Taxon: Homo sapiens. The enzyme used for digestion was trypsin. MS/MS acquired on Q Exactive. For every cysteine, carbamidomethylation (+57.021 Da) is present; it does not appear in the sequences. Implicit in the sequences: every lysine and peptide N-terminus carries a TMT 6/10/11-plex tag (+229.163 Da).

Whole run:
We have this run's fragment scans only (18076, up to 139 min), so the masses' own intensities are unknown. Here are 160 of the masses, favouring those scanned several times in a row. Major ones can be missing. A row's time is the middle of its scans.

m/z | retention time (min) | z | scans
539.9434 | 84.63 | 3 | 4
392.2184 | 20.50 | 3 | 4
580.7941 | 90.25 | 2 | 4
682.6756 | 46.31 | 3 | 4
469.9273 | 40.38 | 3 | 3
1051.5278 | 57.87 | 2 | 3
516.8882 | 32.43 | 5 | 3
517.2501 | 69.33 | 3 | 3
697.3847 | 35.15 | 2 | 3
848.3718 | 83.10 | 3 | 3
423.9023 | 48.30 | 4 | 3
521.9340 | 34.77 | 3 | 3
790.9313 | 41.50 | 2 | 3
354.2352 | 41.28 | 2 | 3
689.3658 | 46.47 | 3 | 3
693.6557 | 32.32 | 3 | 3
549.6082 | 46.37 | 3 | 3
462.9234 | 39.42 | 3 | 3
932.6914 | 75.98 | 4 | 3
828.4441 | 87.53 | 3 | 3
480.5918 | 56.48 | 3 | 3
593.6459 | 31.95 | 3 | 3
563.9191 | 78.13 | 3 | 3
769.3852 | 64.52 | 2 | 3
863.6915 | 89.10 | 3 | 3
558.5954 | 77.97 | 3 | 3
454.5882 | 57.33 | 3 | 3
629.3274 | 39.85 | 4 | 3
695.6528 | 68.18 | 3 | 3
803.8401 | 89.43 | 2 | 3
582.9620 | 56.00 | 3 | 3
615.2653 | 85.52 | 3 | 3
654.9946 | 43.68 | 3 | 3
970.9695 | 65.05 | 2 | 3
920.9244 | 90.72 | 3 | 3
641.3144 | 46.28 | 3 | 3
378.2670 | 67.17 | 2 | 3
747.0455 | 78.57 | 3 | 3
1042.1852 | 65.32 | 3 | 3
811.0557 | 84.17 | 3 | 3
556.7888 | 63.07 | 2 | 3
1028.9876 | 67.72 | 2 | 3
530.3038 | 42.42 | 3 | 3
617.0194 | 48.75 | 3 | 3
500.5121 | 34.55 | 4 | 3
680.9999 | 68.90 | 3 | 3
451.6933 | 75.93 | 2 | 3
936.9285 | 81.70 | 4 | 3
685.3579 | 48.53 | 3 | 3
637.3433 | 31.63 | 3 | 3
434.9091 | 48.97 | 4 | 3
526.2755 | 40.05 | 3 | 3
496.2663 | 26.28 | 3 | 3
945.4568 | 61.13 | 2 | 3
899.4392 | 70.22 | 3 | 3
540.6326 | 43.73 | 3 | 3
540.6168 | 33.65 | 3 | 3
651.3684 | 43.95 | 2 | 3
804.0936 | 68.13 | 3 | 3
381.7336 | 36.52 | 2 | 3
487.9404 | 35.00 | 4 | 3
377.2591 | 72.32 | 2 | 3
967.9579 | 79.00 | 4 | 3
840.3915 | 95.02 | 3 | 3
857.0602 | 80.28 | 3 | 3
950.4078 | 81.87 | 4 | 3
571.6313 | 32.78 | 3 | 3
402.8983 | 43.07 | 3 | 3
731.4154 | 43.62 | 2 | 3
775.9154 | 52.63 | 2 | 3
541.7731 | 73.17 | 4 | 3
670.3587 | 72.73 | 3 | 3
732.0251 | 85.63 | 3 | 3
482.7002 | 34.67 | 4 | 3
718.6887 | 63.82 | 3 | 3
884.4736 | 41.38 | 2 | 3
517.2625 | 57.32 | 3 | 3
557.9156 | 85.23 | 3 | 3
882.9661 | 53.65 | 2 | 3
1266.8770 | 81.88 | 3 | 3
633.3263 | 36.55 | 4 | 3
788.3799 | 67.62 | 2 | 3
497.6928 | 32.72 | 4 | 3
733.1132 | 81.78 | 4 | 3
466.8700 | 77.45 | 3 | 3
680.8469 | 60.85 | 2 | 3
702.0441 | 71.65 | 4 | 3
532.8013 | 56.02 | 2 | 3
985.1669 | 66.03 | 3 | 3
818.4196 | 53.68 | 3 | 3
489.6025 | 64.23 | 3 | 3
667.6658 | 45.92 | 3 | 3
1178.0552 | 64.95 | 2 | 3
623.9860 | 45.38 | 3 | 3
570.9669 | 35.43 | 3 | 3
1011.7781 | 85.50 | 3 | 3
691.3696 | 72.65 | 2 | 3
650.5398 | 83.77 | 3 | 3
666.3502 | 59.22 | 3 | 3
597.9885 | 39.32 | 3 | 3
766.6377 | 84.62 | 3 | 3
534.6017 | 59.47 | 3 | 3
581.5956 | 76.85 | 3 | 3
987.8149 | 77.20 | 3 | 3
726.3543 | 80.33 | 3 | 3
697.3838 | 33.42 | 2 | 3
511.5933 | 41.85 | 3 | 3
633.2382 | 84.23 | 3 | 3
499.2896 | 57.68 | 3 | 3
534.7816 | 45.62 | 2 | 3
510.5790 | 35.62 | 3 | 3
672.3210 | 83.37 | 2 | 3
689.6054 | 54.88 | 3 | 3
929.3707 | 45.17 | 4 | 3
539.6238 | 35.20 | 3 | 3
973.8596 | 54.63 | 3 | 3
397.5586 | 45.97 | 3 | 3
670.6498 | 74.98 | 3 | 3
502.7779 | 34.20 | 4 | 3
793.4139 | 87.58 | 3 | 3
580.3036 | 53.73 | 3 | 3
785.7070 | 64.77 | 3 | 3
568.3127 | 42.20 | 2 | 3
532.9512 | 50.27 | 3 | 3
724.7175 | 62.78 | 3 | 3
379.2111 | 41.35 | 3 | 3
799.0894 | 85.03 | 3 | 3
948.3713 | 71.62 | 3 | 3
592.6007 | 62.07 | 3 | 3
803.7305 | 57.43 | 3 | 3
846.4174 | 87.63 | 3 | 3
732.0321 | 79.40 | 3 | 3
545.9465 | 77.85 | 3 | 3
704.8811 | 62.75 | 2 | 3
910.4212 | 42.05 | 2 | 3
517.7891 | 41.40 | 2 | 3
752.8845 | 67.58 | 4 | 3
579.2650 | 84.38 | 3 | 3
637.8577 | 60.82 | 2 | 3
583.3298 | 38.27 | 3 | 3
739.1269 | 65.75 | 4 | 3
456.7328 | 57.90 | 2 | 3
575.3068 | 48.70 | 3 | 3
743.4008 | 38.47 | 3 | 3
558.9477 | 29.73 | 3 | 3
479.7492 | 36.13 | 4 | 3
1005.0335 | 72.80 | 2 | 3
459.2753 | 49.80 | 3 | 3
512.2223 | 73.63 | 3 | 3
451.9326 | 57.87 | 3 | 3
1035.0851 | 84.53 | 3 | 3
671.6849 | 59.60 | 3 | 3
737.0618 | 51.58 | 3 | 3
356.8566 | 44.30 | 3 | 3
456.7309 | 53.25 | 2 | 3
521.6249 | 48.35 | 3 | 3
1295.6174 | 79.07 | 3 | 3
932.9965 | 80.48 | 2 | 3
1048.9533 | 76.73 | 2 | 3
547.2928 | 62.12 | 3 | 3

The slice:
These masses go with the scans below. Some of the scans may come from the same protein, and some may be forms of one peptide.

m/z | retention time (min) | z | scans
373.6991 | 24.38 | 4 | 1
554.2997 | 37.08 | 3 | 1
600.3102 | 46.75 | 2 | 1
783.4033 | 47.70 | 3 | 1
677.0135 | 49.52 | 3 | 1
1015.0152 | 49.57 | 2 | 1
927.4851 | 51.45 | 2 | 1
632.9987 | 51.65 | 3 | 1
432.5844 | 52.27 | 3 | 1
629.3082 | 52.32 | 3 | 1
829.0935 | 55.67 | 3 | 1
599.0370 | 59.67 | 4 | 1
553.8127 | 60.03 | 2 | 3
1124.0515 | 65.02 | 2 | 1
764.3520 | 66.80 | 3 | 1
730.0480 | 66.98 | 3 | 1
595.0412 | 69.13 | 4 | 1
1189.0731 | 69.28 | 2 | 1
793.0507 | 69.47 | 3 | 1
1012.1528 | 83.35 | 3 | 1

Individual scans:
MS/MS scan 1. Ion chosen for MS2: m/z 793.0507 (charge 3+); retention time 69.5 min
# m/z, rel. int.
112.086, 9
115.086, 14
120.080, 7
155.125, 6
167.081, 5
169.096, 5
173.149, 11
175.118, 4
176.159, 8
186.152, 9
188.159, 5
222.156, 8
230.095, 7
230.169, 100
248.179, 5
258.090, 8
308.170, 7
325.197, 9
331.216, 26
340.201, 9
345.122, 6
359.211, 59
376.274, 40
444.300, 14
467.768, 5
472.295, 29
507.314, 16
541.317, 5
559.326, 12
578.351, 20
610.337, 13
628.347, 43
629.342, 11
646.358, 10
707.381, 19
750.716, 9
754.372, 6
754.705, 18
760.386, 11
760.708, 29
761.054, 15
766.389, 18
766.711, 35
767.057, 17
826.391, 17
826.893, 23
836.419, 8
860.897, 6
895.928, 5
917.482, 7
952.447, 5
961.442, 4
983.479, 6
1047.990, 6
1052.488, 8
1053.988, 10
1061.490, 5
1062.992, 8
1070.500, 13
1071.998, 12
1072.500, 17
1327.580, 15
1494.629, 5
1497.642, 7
Ion assignments: 112.086 (immonium R-NH3), 120.080 (immonium F), 230.169 (whole tag), 325.197 (PAR internal), 331.216 (a1), 345.122 (PCS internal), 359.211 (b1), 376.274 (y1), 444.300 (a2), 472.295 (b2), 507.314 (y2), 541.317 (b3-H2O), 559.326 (b3), 578.351 (y3), 628.347 (b4-H3PO4), 760.386 (precursor-H3PO4^3), 952.447 (b15-H3PO4^2)
Putative peptide: EISS[+79.9663]PARPCSFEEAMK 0.65; alternatively EISSPARPCS[+79.9663]FEEAMK 0.25
Protein: Nuclear factor of activated T-cells 5 (NFAT5, O94916)

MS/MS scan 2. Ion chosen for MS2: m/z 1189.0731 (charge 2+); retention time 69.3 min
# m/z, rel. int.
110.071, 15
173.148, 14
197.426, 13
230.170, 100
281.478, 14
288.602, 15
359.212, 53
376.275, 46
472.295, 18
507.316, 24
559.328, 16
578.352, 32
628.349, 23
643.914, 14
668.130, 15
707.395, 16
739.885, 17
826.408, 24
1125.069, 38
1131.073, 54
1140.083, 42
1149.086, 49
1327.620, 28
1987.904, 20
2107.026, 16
Ion assignments: 230.170 (whole tag), 359.212 (b1), 376.275 (y1), 472.295 (b2), 507.316 (y2), 559.328 (b3), 578.352 (y3), 628.349 (b4-H3PO4), 707.395 (y4), 826.408 (y12^2), 1140.083 (precursor-H3PO4^2), 1327.620 (y9)
Putative peptide: EISS[+79.9663]PARPCSFEEAMK 0.99
Protein: Nuclear factor of activated T-cells 5 (NFAT5, O94916)

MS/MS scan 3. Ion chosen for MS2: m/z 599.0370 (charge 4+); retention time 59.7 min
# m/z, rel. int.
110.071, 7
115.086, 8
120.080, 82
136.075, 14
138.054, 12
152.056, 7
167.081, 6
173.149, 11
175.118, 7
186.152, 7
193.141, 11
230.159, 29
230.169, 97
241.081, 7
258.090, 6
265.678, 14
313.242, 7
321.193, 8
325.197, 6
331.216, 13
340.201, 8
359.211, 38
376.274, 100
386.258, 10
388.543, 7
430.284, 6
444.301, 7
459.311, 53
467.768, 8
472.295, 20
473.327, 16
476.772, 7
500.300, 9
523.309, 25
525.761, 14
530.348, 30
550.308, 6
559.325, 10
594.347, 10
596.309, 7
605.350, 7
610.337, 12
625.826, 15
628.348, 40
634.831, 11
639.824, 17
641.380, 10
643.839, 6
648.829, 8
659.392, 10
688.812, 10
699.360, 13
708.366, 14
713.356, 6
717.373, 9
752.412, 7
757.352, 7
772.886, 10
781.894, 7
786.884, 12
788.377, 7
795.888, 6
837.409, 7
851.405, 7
Compared with scan 2, this peptide measures about 15.99 Da heavier. The peaks in common include that scan's b1, b2, b3 and y1. Shifted by that mass: scan 2's y2 to 523.309, y3 to 594.347.
Ion assignments: 120.080 (immonium F), 230.169 (whole tag), 258.090 (PC internal), 325.197 (PAR internal), 331.216 (a1), 359.211 (b1), 376.274 (y1), 444.301 (a2), 459.311 (y2-CH4SO), 472.295 (b2), 476.772 (b7-H3PO4^2), 523.309 (y2), 525.761 (b7^2), 530.348 (y3-CH4SO), 559.325 (b3), 594.347 (y3), 628.348 (b4-H3PO4), 648.829 (b10-H3PO4^2), 659.392 (y4-CH4SO), 688.812 (b10-H2O^2), 786.884 (b12-H3PO4^2), 851.405 (b13-H3PO4^2)
Putative peptide: EISS[+79.9663]PARPCSFEEAM[+15.9949]K 0.95
Protein: Nuclear factor of activated T-cells 5 (NFAT5, O94916)

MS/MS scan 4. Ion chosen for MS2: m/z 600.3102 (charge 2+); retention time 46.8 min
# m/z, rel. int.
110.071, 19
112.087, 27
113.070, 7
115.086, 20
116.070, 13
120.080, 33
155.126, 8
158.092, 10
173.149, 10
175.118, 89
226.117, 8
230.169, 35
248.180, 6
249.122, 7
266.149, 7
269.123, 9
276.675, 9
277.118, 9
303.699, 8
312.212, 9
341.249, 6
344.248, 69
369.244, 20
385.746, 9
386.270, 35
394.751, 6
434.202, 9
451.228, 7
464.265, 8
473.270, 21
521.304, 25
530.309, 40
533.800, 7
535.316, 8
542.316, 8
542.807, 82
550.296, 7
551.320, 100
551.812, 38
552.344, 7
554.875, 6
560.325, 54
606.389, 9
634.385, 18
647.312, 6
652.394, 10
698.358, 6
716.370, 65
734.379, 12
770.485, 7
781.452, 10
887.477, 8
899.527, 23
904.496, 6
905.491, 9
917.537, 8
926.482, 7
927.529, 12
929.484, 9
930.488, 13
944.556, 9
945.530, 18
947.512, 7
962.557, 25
Ion assignments: 112.087 (immonium R-NH3), 120.080 (immonium F), 158.092 (y1-NH3), 175.118 (y1), 230.169 (whole tag), 386.270 (b1), 434.202 (y3-NH3), 451.228 (y3), 464.265 (b6-H3PO4^2), 550.296 (y4), 551.320 (precursor-H3PO4^2), 552.344 (b3-H3PO4), 716.370 (y6-H3PO4), 927.529 (b6-H3PO4)
Putative peptide: RPS[+79.9663]VFER 0.99
Protein: Zinc finger CCCH domain-containing protein 13 (ZC3H13, Q5T200)

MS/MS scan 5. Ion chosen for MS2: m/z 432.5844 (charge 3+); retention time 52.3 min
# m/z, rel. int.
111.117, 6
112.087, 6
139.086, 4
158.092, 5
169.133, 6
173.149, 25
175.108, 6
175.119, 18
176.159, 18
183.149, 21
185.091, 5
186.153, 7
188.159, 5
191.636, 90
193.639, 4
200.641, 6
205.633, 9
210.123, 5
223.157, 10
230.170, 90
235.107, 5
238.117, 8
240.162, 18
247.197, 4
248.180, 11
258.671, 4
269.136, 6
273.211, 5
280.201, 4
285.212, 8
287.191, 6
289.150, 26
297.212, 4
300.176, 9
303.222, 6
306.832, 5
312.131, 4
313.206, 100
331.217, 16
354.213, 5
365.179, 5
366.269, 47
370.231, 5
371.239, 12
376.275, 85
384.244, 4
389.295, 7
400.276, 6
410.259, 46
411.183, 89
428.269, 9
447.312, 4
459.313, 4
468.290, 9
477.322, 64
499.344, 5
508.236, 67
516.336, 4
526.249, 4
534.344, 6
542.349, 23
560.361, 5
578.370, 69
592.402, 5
Ion assignments: 230.170 (whole tag), 376.275 (y1), 410.259 (b2-H3PO4), 411.183 (b1), 459.313 (y2-H2O), 477.322 (y2), 508.236 (b2), 560.361 (y3-H2O), 578.370 (y3)
Putative peptide: T[+79.9663]PPITTK 0.99
Protein: Zinc finger CCCH domain-containing protein 13 (ZC3H13, Q5T200)

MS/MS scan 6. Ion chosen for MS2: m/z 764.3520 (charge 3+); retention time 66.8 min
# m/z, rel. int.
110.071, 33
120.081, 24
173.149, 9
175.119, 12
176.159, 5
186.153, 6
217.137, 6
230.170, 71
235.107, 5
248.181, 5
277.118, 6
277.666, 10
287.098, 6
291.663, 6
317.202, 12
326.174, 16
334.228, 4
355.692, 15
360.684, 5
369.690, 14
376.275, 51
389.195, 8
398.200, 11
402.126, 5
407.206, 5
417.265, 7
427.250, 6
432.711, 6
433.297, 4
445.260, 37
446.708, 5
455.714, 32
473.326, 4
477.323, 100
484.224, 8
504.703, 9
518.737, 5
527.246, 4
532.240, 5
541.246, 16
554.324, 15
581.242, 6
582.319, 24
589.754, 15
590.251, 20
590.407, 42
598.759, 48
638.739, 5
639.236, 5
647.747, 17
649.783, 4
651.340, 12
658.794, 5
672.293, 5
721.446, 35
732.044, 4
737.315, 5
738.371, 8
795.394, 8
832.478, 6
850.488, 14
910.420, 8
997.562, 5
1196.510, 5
Ion assignments: no ion series assigned
Putative peptide: no reliable match

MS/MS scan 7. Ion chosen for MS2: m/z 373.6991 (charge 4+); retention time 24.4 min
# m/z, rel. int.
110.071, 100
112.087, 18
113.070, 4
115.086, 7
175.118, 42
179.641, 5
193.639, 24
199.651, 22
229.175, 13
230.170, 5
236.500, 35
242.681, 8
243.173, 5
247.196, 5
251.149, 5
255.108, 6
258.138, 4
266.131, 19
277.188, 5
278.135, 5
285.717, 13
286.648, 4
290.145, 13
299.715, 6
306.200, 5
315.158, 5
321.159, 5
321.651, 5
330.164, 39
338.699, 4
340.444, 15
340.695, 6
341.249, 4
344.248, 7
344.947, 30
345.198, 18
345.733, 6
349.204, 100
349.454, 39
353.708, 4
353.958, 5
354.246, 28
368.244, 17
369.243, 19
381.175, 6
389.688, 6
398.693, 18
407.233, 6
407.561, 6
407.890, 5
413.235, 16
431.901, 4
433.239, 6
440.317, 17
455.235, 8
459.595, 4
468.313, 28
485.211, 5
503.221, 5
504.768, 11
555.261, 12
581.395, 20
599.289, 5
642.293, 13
Ion assignments: 110.071 (immonium H), 112.087 (immonium R-NH3), 175.118 (y1), 193.639 (b1^2), 230.170 (whole tag), 243.173 (b2^2), 251.149 (LH internal), 258.138 (y4-H3PO4^2), 286.648 (y5-H3PO4^2), 290.145 (y2), 299.715 (b3^2), 330.164 (y6-H3PO4^2), 349.204 (precursor-H3PO4^4), 349.454 (precursor-H3PO4^4+i), 368.244 (b4^2), 398.693 (y7-H3PO4^2), 455.235 (y8-H3PO4^2), 468.313 (b2-NH3), 504.768 (y9-H3PO4^2), 581.395 (b3-NH3)
Putative peptide: RVLHSGS[+79.9663]RDR 0.90; alternatively RVLHS[+79.9663]GSRDR 0.05
Protein: Zinc finger CCCH domain-containing protein 13 (ZC3H13, Q5T200)

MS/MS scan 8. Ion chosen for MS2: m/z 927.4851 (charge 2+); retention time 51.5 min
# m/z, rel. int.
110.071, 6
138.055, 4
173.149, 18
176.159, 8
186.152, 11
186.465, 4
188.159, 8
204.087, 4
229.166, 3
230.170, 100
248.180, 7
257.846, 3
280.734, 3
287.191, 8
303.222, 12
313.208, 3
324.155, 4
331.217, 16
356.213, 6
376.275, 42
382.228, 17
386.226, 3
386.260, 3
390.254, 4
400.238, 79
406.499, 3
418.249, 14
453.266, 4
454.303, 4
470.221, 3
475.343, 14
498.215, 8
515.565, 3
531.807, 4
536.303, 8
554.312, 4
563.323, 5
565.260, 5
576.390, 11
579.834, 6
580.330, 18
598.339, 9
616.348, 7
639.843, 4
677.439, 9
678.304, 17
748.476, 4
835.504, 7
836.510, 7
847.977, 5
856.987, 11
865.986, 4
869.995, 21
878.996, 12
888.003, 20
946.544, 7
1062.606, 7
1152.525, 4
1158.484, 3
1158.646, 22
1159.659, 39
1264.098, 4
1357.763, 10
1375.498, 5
Ion assignments: 230.170 (whole tag), 303.222 (a1), 324.155 (PPE internal), 331.217 (b1), 376.275 (y1), 400.238 (b2-H3PO4), 470.221 (a2), 475.343 (y2), 498.215 (b2), 576.390 (y3), 579.834 (y9^2), 598.339 (b4-H3PO4), 677.439 (y4), 678.304 (b4-H2O), 748.476 (y5), 835.504 (y6), 836.510 (y6+i), 946.544 (y7-H2O), 1158.646 (y9)
Putative peptide: TS[+79.9663]PTPPESATTVK 0.90; alternatively TSPT[+79.9663]PPESATTVK 0.10
Protein: Cytospin-B (SPECC1, Q5M775)

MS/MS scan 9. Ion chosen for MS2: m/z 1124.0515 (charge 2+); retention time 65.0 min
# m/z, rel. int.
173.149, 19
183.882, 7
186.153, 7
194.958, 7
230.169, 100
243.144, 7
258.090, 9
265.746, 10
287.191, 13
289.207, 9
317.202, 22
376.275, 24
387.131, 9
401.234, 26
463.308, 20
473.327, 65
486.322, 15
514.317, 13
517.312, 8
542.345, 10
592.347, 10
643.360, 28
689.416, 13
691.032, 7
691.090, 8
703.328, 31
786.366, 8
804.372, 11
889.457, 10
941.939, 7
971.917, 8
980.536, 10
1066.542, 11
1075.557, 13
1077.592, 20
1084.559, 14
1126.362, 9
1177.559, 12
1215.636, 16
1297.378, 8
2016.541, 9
Ion assignments: 230.169 (whole tag), 287.191 (b1), 376.275 (y1), 401.234 (b2), 473.327 (y2), 486.322 (a3), 514.317 (b3), 542.345 (y3-H3PO4), 643.360 (b4), 689.416 (y4-H3PO4)
Putative peptide: GNIETTSEDGQVFS[+79.9663]PK 0.99
Protein: Zinc finger CCCH domain-containing protein 13 (ZC3H13, Q5T200)

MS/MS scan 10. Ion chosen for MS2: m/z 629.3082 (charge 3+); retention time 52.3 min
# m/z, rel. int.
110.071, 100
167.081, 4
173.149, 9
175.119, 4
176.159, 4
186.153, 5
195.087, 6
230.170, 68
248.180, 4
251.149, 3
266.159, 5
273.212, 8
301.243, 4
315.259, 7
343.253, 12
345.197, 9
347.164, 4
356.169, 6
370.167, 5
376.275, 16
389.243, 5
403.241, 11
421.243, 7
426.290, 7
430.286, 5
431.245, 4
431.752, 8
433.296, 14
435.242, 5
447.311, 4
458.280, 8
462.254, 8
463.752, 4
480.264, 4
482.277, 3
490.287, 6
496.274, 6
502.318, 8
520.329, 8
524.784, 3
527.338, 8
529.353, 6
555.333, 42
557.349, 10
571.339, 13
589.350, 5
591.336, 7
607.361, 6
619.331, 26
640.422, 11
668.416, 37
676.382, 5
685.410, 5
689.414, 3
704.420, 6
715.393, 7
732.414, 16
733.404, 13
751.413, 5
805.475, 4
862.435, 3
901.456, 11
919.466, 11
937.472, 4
Ion assignments: 110.071 (immonium H), 195.087 (HG internal), 230.170 (whole tag), 251.149 (LH internal), 315.259 (a1), 343.253 (b1), 376.275 (y1), 426.290 (b2-CH4SO), 433.296 (y2), 435.242 (b5^2), 463.752 (b6^2), 490.287 (b2), 502.318 (y3-H2O), 520.329 (y3), 555.333 (b3-CH4SO), 589.350 (y4-H2O), 591.336 (a3), 607.361 (y4), 619.331 (b3), 668.416 (b4-CH4SO), 676.382 (y5-H3PO4), 704.420 (a4), 732.414 (b4), 733.404 (y6-H3PO4), 805.475 (b5-CH4SO), 919.466 (y8-H3PO4)
Putative peptide: LM[+15.9949]ELHGEGS[+79.9663]SSGK 0.80; alternatively LM[+15.9949]ELHGEGSS[+79.9663]SGK 0.15
Protein: Small ribosomal subunit protein eS1 (RPS3A, P61247)

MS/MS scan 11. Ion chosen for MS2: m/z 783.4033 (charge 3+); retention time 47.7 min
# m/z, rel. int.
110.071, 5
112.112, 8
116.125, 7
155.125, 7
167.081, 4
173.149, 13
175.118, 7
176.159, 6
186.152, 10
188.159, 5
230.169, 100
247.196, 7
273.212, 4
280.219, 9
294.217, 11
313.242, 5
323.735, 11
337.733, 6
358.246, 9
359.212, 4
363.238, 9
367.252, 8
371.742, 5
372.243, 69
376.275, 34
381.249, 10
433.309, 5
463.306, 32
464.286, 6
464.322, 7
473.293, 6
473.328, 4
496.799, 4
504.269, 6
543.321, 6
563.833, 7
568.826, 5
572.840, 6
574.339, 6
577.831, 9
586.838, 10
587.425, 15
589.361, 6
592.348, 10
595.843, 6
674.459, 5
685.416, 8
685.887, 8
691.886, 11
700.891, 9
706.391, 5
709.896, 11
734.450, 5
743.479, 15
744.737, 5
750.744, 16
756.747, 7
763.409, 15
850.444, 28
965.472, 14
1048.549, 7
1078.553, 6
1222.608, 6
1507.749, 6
Ion assignments: 230.169 (whole tag), 294.217 (b1^2), 337.733 (b2^2), 372.243 (b3-H3PO4^2), 376.275 (y1), 463.306 (y2), 464.286 (b5-H3PO4^2), 504.269 (b5-H2O^2), 543.321 (b7-H3PO4^2), 574.339 (y3-H2O), 586.838 (b8-H3PO4^2), 587.425 (b1), 592.348 (y3), 674.459 (b2), 700.891 (b10-H3PO4^2), 706.391 (y4), 743.479 (b3-H3PO4), 750.744 (precursor-H3PO4^3), 763.409 (y5), 850.444 (y6), 965.472 (y7), 1078.553 (y8), 1222.608 (y10), 1507.749 (y13)
Putative peptide: KSS[+79.9663]PSTGSLDSGNESK 0.95
Protein: Arf-GAP with coiled-coil, ANK repeat and PH domain-containing protein 2 (ACAP2, Q15057)

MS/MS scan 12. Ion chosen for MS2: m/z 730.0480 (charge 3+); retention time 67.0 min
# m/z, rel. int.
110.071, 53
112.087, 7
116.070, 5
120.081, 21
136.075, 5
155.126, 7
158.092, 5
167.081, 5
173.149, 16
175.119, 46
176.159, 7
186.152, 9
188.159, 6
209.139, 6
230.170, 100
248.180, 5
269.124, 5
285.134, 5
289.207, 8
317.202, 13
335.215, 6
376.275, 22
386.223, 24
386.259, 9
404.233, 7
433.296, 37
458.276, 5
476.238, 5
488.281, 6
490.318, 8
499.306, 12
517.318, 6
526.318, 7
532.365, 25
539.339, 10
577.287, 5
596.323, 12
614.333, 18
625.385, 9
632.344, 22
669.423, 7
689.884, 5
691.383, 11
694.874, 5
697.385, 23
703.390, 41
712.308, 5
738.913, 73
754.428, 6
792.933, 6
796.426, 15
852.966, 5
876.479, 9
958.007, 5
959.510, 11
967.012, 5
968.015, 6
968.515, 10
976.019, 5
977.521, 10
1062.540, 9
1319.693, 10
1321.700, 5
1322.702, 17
Ion assignments: 112.087 (immonium R-NH3), 158.092 (y1-NH3), 175.119 (y1), 230.170 (whole tag), 289.207 (a1), 317.202 (b1), 386.223 (b2-H3PO4), 488.281 (y4), 499.306 (b3-H3PO4), 614.333 (b4-H3PO4), 694.874 (b10-H3PO4^2), 697.385 (precursor-H3PO4^3), 712.308 (b4), 738.913 (y12^2), 796.426 (y13^2), 852.966 (y14^2), 876.479 (y8), 1062.540 (y10)
Putative peptide: SS[+79.9663]LN[+0.9840]GKGESSLTALER 0.90
Protein: Cell division cycle-associated protein 2 (CDCA2, Q69YH5)

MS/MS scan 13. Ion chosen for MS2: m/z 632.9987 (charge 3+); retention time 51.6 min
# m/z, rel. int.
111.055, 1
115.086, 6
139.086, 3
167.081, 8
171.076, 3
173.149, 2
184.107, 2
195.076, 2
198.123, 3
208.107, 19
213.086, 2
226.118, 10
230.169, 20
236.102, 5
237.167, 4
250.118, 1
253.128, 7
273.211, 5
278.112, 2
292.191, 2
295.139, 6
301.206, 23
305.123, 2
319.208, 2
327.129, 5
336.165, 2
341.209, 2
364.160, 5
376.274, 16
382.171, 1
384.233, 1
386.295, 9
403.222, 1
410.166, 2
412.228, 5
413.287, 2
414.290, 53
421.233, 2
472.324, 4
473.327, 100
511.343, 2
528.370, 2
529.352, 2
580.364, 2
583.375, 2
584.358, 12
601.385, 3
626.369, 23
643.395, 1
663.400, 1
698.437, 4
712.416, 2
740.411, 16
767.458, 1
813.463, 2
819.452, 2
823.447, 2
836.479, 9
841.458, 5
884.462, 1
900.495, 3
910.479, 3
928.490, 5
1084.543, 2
Ion assignments: no ion series assigned
Putative peptide: not identified

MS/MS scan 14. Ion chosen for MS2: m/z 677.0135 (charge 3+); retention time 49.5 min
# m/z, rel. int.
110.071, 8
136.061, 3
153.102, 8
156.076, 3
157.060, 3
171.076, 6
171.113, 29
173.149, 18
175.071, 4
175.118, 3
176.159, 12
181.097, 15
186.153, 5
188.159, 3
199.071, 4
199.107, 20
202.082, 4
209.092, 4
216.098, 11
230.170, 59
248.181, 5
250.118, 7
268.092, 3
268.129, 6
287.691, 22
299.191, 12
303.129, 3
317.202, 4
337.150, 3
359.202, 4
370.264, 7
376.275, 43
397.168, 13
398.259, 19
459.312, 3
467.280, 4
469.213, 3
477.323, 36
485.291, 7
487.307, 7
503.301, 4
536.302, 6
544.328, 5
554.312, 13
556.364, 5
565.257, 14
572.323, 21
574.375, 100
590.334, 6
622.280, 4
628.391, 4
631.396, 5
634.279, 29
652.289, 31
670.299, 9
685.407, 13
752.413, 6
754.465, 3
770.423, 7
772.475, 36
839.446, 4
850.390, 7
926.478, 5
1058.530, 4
Ion assignments: 157.060 (SS-H2O internal), 171.113 (PT-CO internal), 175.071 (SS internal), 181.097 (PT-H2O internal), 199.107 (PT internal), 202.082 (SN internal), 216.098 (NT internal), 230.170 (whole tag), 287.691 (y3^2), 303.129 (SNT internal), 376.275 (y1), 397.168 (b1), 398.259 (b2-H3PO4), 459.312 (y2-H2O), 477.323 (y2), 485.291 (b3-H3PO4), 556.364 (y3-H2O), 565.257 (b3-H2O), 572.323 (b4-H3PO4), 574.375 (y3), 652.289 (b4-H2O), 670.299 (b4), 754.465 (y5-H2O), 770.423 (b6-H3PO4), 772.475 (y5), 850.390 (b6-H2O), 1058.530 (b9-H3PO4)
Putative peptide: S[+79.9663]VSSPTSSNTPTPTK 0.55; alternatively SVSS[+79.9663]PTSSNTPTPTK 0.40
Protein: Cytospin-B (SPECC1, Q5M775)

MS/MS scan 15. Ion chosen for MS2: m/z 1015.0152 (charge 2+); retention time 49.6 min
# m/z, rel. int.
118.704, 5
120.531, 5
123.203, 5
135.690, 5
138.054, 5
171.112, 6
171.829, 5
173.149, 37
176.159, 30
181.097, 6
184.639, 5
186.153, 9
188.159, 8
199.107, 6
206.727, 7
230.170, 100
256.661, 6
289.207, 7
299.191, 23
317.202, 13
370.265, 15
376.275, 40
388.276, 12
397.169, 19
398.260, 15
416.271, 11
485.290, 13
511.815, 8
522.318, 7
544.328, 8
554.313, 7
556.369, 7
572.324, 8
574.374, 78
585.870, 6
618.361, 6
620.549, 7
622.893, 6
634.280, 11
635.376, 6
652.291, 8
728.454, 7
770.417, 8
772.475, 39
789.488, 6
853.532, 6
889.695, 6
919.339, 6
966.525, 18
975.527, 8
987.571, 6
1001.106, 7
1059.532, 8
Ion assignments: 230.170 (whole tag), 376.275 (y1), 397.169 (b1), 398.260 (b2-H3PO4), 485.290 (b3-H3PO4), 556.369 (y3-H2O), 572.324 (b4-H3PO4), 574.374 (y3), 652.291 (b4-H2O), 770.417 (b6-H3PO4), 772.475 (y5), 987.571 (y7)
Putative peptide: S[+79.9663]VSSPTSSNTPTPTK 0.45; alternatively SVS[+79.9663]SPTSSNTPTPTK 0.35; alternatively SVSS[+79.9663]PTSSNTPTPTK 0.15
Protein: Cytospin-B (SPECC1, Q5M775)

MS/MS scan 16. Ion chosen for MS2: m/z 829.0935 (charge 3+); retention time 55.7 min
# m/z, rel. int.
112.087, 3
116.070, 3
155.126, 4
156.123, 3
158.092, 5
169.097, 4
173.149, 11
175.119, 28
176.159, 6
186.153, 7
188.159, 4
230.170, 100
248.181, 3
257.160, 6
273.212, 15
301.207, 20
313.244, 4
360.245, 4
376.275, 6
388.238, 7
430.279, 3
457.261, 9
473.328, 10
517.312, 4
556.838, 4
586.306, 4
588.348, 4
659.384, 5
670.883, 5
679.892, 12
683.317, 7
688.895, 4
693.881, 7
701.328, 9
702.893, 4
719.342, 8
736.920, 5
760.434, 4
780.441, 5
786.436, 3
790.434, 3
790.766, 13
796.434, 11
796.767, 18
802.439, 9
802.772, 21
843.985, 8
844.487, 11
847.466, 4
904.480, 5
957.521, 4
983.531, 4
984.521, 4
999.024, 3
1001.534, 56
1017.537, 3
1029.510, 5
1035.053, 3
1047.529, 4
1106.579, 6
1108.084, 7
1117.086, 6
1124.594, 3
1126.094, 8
Ion assignments: 112.087 (immonium R-NH3), 158.092 (y1-NH3), 175.119 (y1), 230.170 (whole tag), 257.160 (y2-NH3), 273.212 (a1), 301.207 (b1), 360.245 (a2), 388.238 (b2), 430.279 (y4), 457.261 (b3-H3PO4), 517.312 (y5), 586.306 (b4-H3PO4), 588.348 (y6), 659.384 (y7), 670.883 (y12-H2O^2), 679.892 (y12^2), 693.881 (b9-H3PO4^2), 701.328 (b5-H3PO4), 736.920 (y13^2), 760.434 (y8), 796.434 (precursor-H3PO4^3), 796.767 (precursor-H3PO4^3+i), 843.985 (y15^2), 844.487 (y15^2+i), 847.466 (y9), 904.480 (y10), 957.521 (y17-NH3^2), 983.531 (y11-H2O), 984.521 (y11-NH3), 1001.534 (y11), 1029.510 (b8-H3PO4)
Putative peptide: ASS[+79.9663]EDTLNKPGSTAASGVVR 0.75; alternatively ASSEDT[+79.9663]LNKPGSTAASGVVR 0.20
Protein: Cytospin-B (SPECC1, Q5M775)

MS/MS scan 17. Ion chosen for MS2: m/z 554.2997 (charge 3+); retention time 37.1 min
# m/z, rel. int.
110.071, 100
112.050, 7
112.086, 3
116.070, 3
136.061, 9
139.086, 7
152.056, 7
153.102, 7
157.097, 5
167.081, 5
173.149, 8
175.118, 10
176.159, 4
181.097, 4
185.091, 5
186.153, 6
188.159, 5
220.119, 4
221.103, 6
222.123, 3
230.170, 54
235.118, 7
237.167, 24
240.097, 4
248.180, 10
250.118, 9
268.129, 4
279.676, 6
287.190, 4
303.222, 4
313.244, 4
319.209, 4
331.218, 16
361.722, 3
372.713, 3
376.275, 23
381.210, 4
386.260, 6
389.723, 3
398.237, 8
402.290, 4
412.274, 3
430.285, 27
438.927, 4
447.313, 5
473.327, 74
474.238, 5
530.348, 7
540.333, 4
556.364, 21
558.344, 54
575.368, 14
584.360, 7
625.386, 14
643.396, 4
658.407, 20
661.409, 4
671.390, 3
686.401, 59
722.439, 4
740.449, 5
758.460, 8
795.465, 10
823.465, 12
Ion assignments: 110.071 (immonium H), 157.097 (PS-CO internal), 167.081 (PS-H2O internal), 185.091 (PS internal), 230.170 (whole tag), 235.118 (HP internal), 237.167 (y2^2), 303.222 (a1), 331.218 (b1), 376.275 (y1), 402.290 (a2), 412.274 (b2-H2O), 430.285 (b2), 473.327 (y2), 530.348 (a3), 540.333 (b3-H2O), 556.364 (y3-H3PO4), 558.344 (b3), 643.396 (y4-H3PO4), 658.407 (a4), 686.401 (b4), 740.449 (y5-H3PO4), 795.465 (a5), 823.465 (b5)
Putative peptide: TVQQHPST[+79.9663]PK 0.90; alternatively TVQQHPS[+79.9663]TPK 0.05
Protein: Nuclear factor of activated T-cells 5 (NFAT5, O94916)

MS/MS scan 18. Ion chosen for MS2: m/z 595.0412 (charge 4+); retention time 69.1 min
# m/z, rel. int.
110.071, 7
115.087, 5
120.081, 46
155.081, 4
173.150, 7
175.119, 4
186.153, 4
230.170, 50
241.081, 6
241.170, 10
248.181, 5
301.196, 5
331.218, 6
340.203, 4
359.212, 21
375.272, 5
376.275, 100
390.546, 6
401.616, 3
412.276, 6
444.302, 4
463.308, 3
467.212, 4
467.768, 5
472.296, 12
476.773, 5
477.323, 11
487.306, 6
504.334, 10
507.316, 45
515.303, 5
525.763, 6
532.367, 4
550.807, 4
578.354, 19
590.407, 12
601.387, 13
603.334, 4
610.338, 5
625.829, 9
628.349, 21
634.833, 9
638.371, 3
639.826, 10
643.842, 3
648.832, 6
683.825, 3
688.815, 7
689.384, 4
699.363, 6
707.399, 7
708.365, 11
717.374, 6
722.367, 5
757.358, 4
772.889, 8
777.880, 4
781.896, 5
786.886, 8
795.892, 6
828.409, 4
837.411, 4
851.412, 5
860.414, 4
The same neutral mass as scan 2, in a different charge state and at about the same time. Shared peaks include scan 2's b1, b2, y1, y2, y3 and y4.
Ion assignments: 120.081 (immonium F), 230.170 (whole tag), 331.218 (a1), 359.212 (b1), 376.275 (y1), 444.302 (a2), 472.296 (b2), 476.773 (b7-H3PO4^2), 507.316 (y2), 525.763 (b7^2), 578.354 (y3), 628.349 (b4-H3PO4), 648.832 (b10-H3PO4^2), 688.815 (b10-H2O^2), 689.384 (y4-H2O), 707.399 (y4), 722.367 (b11-H3PO4^2), 777.880 (y11^2), 786.886 (b12-H3PO4^2), 851.412 (b13-H3PO4^2)
Putative peptide: EISS[+79.9663]PARPCSFEEAMK 0.75; alternatively EIS[+79.9663]SPARPCSFEEAMK 0.20
Protein: Nuclear factor of activated T-cells 5 (NFAT5, O94916)

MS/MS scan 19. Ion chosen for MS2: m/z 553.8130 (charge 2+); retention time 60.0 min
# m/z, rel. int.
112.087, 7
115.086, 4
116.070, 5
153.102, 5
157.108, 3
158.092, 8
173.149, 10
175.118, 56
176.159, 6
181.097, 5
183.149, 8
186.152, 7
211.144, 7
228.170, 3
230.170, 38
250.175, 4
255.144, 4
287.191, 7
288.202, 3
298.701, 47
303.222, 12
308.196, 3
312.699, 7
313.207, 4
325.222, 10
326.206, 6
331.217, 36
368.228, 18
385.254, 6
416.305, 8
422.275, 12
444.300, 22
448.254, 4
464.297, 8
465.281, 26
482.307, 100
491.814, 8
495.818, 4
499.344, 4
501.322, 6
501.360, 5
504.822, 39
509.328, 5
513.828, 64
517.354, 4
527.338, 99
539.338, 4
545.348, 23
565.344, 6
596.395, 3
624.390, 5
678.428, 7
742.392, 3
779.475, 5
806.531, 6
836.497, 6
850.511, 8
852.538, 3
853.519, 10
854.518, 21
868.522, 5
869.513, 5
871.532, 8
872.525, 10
Ion assignments: 112.087 (immonium R-NH3), 157.108 (y1-H2O), 158.092 (y1-NH3), 175.118 (y1), 183.149 (PL-CO internal), 211.144 (PL internal), 230.170 (whole tag), 288.202 (y2), 303.222 (a1), 308.196 (PPL internal), 331.217 (b1), 368.228 (y3-NH3), 385.254 (y3), 416.305 (a2), 444.300 (b2), 464.297 (y4-H2O), 465.281 (y4-NH3), 482.307 (y4), 504.822 (precursor-H3PO4^2), 527.338 (b3-H3PO4), 565.344 (y5-H3PO4), 624.390 (b4-H3PO4), 678.428 (y6-H3PO4)
Putative peptide: TLT[+79.9663]PPLR 0.99
Protein: Zinc finger CCCH domain-containing protein 13 (ZC3H13, Q5T200)

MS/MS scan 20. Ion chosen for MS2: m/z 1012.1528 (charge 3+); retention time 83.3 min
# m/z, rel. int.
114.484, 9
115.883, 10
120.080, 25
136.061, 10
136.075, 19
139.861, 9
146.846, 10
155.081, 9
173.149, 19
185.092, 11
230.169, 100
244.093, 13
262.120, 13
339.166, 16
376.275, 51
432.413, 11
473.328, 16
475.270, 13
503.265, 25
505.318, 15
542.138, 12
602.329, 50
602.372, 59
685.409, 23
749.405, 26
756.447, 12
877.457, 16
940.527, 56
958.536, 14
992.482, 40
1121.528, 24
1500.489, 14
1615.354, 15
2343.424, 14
Ion assignments: 120.080 (immonium F), 185.092 (PS internal), 230.169 (whole tag), 244.093 (QD internal), 376.275 (y1), 475.270 (a3), 503.265 (b3), 505.318 (y2), 602.329 (b4), 602.372 (y3), 685.409 (y4-H3PO4), 749.405 (b5), 756.447 (y5-H3PO4), 877.457 (b6), 940.527 (y7-H3PO4), 992.482 (b7), 1121.528 (b8)
Putative peptide: DASVFQDESNM[+15.9949]SVLDIPSAT[+79.9663]PEK 0.98
Protein: Transcription initiation factor TFIID subunit 1 (TAF1, P21675)

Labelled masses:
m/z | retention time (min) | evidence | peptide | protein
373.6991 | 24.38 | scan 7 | RVLHSGS[+79.9663]RDR (site uncertain) | ZC3H13
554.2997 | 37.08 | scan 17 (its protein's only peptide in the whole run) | TVQQHPST[+79.9663]PK (site uncertain) | NFAT5 (rests on one peptide)
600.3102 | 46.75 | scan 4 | RPS[+79.9663]VFER | ZC3H13
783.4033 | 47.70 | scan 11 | KSS[+79.9663]PSTGSLDSGNESK | ACAP2
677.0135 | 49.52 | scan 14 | S[+79.9663]VSSPTSSNTPTPTK (site uncertain) | SPECC1
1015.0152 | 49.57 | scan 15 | S[+79.9663]VSSPTSSNTPTPTK (site uncertain) | SPECC1
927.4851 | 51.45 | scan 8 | TS[+79.9663]PTPPESATTVK (site uncertain) | SPECC1
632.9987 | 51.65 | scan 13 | unassigned | -
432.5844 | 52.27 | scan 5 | T[+79.9663]PPITTK | ZC3H13
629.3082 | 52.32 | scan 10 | LM[+15.9949]ELHGEGS[+79.9663]SSGK (site uncertain) | RPS3A
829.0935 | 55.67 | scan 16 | ASS[+79.9663]EDTLNKPGSTAASGVVR (site uncertain) | SPECC1
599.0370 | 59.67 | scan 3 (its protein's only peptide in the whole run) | EISS[+79.9663]PARPCSFEEAM[+15.9949]K | NFAT5 (rests on one peptide)
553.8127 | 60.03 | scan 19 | TLT[+79.9663]PPLR | ZC3H13
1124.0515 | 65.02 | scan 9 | GNIETTSEDGQVFS[+79.9663]PK | ZC3H13
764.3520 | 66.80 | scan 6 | unassigned | -
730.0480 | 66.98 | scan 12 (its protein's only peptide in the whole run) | SS[+79.9663]LN[+0.9840]GKGESSLTALER | CDCA2 (rests on one peptide)
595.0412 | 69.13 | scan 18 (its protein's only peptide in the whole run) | EISS[+79.9663]PARPCSFEEAMK (site uncertain) | NFAT5 (rests on one peptide)
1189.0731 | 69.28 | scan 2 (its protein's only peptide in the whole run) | EISS[+79.9663]PARPCSFEEAMK | NFAT5 (rests on one peptide)
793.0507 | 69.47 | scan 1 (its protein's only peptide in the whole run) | EISS[+79.9663]PARPCSFEEAMK (site uncertain) | NFAT5 (rests on one peptide)
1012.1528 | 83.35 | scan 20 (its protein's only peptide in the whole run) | DASVFQDESNM[+15.9949]SVLDIPSAT[+79.9663]PEK | TAF1 (rests on one peptide)

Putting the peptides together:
- Scans 1, 2, 3, 17 and 18: 2 peptides of Nuclear factor of activated T-cells 5 (NFAT5, O94916). These scans cover residues 128-137 and 558-573 of its 1531 residues.
- Scans 4, 5, 7, 9 and 19: 5 peptides of Zinc finger CCCH domain-containing protein 13 (ZC3H13, Q5T200). These scans cover residues 23-29, 362-368, 980-995, 1033-1039 and 1226-1235 of its 1668 residues.
- Scans 8, 14, 15 and 16: 3 peptides of Cytospin-B (SPECC1, Q5M775). These scans cover residues 53-72, 131-145 and 809-821 of its 1068 residues.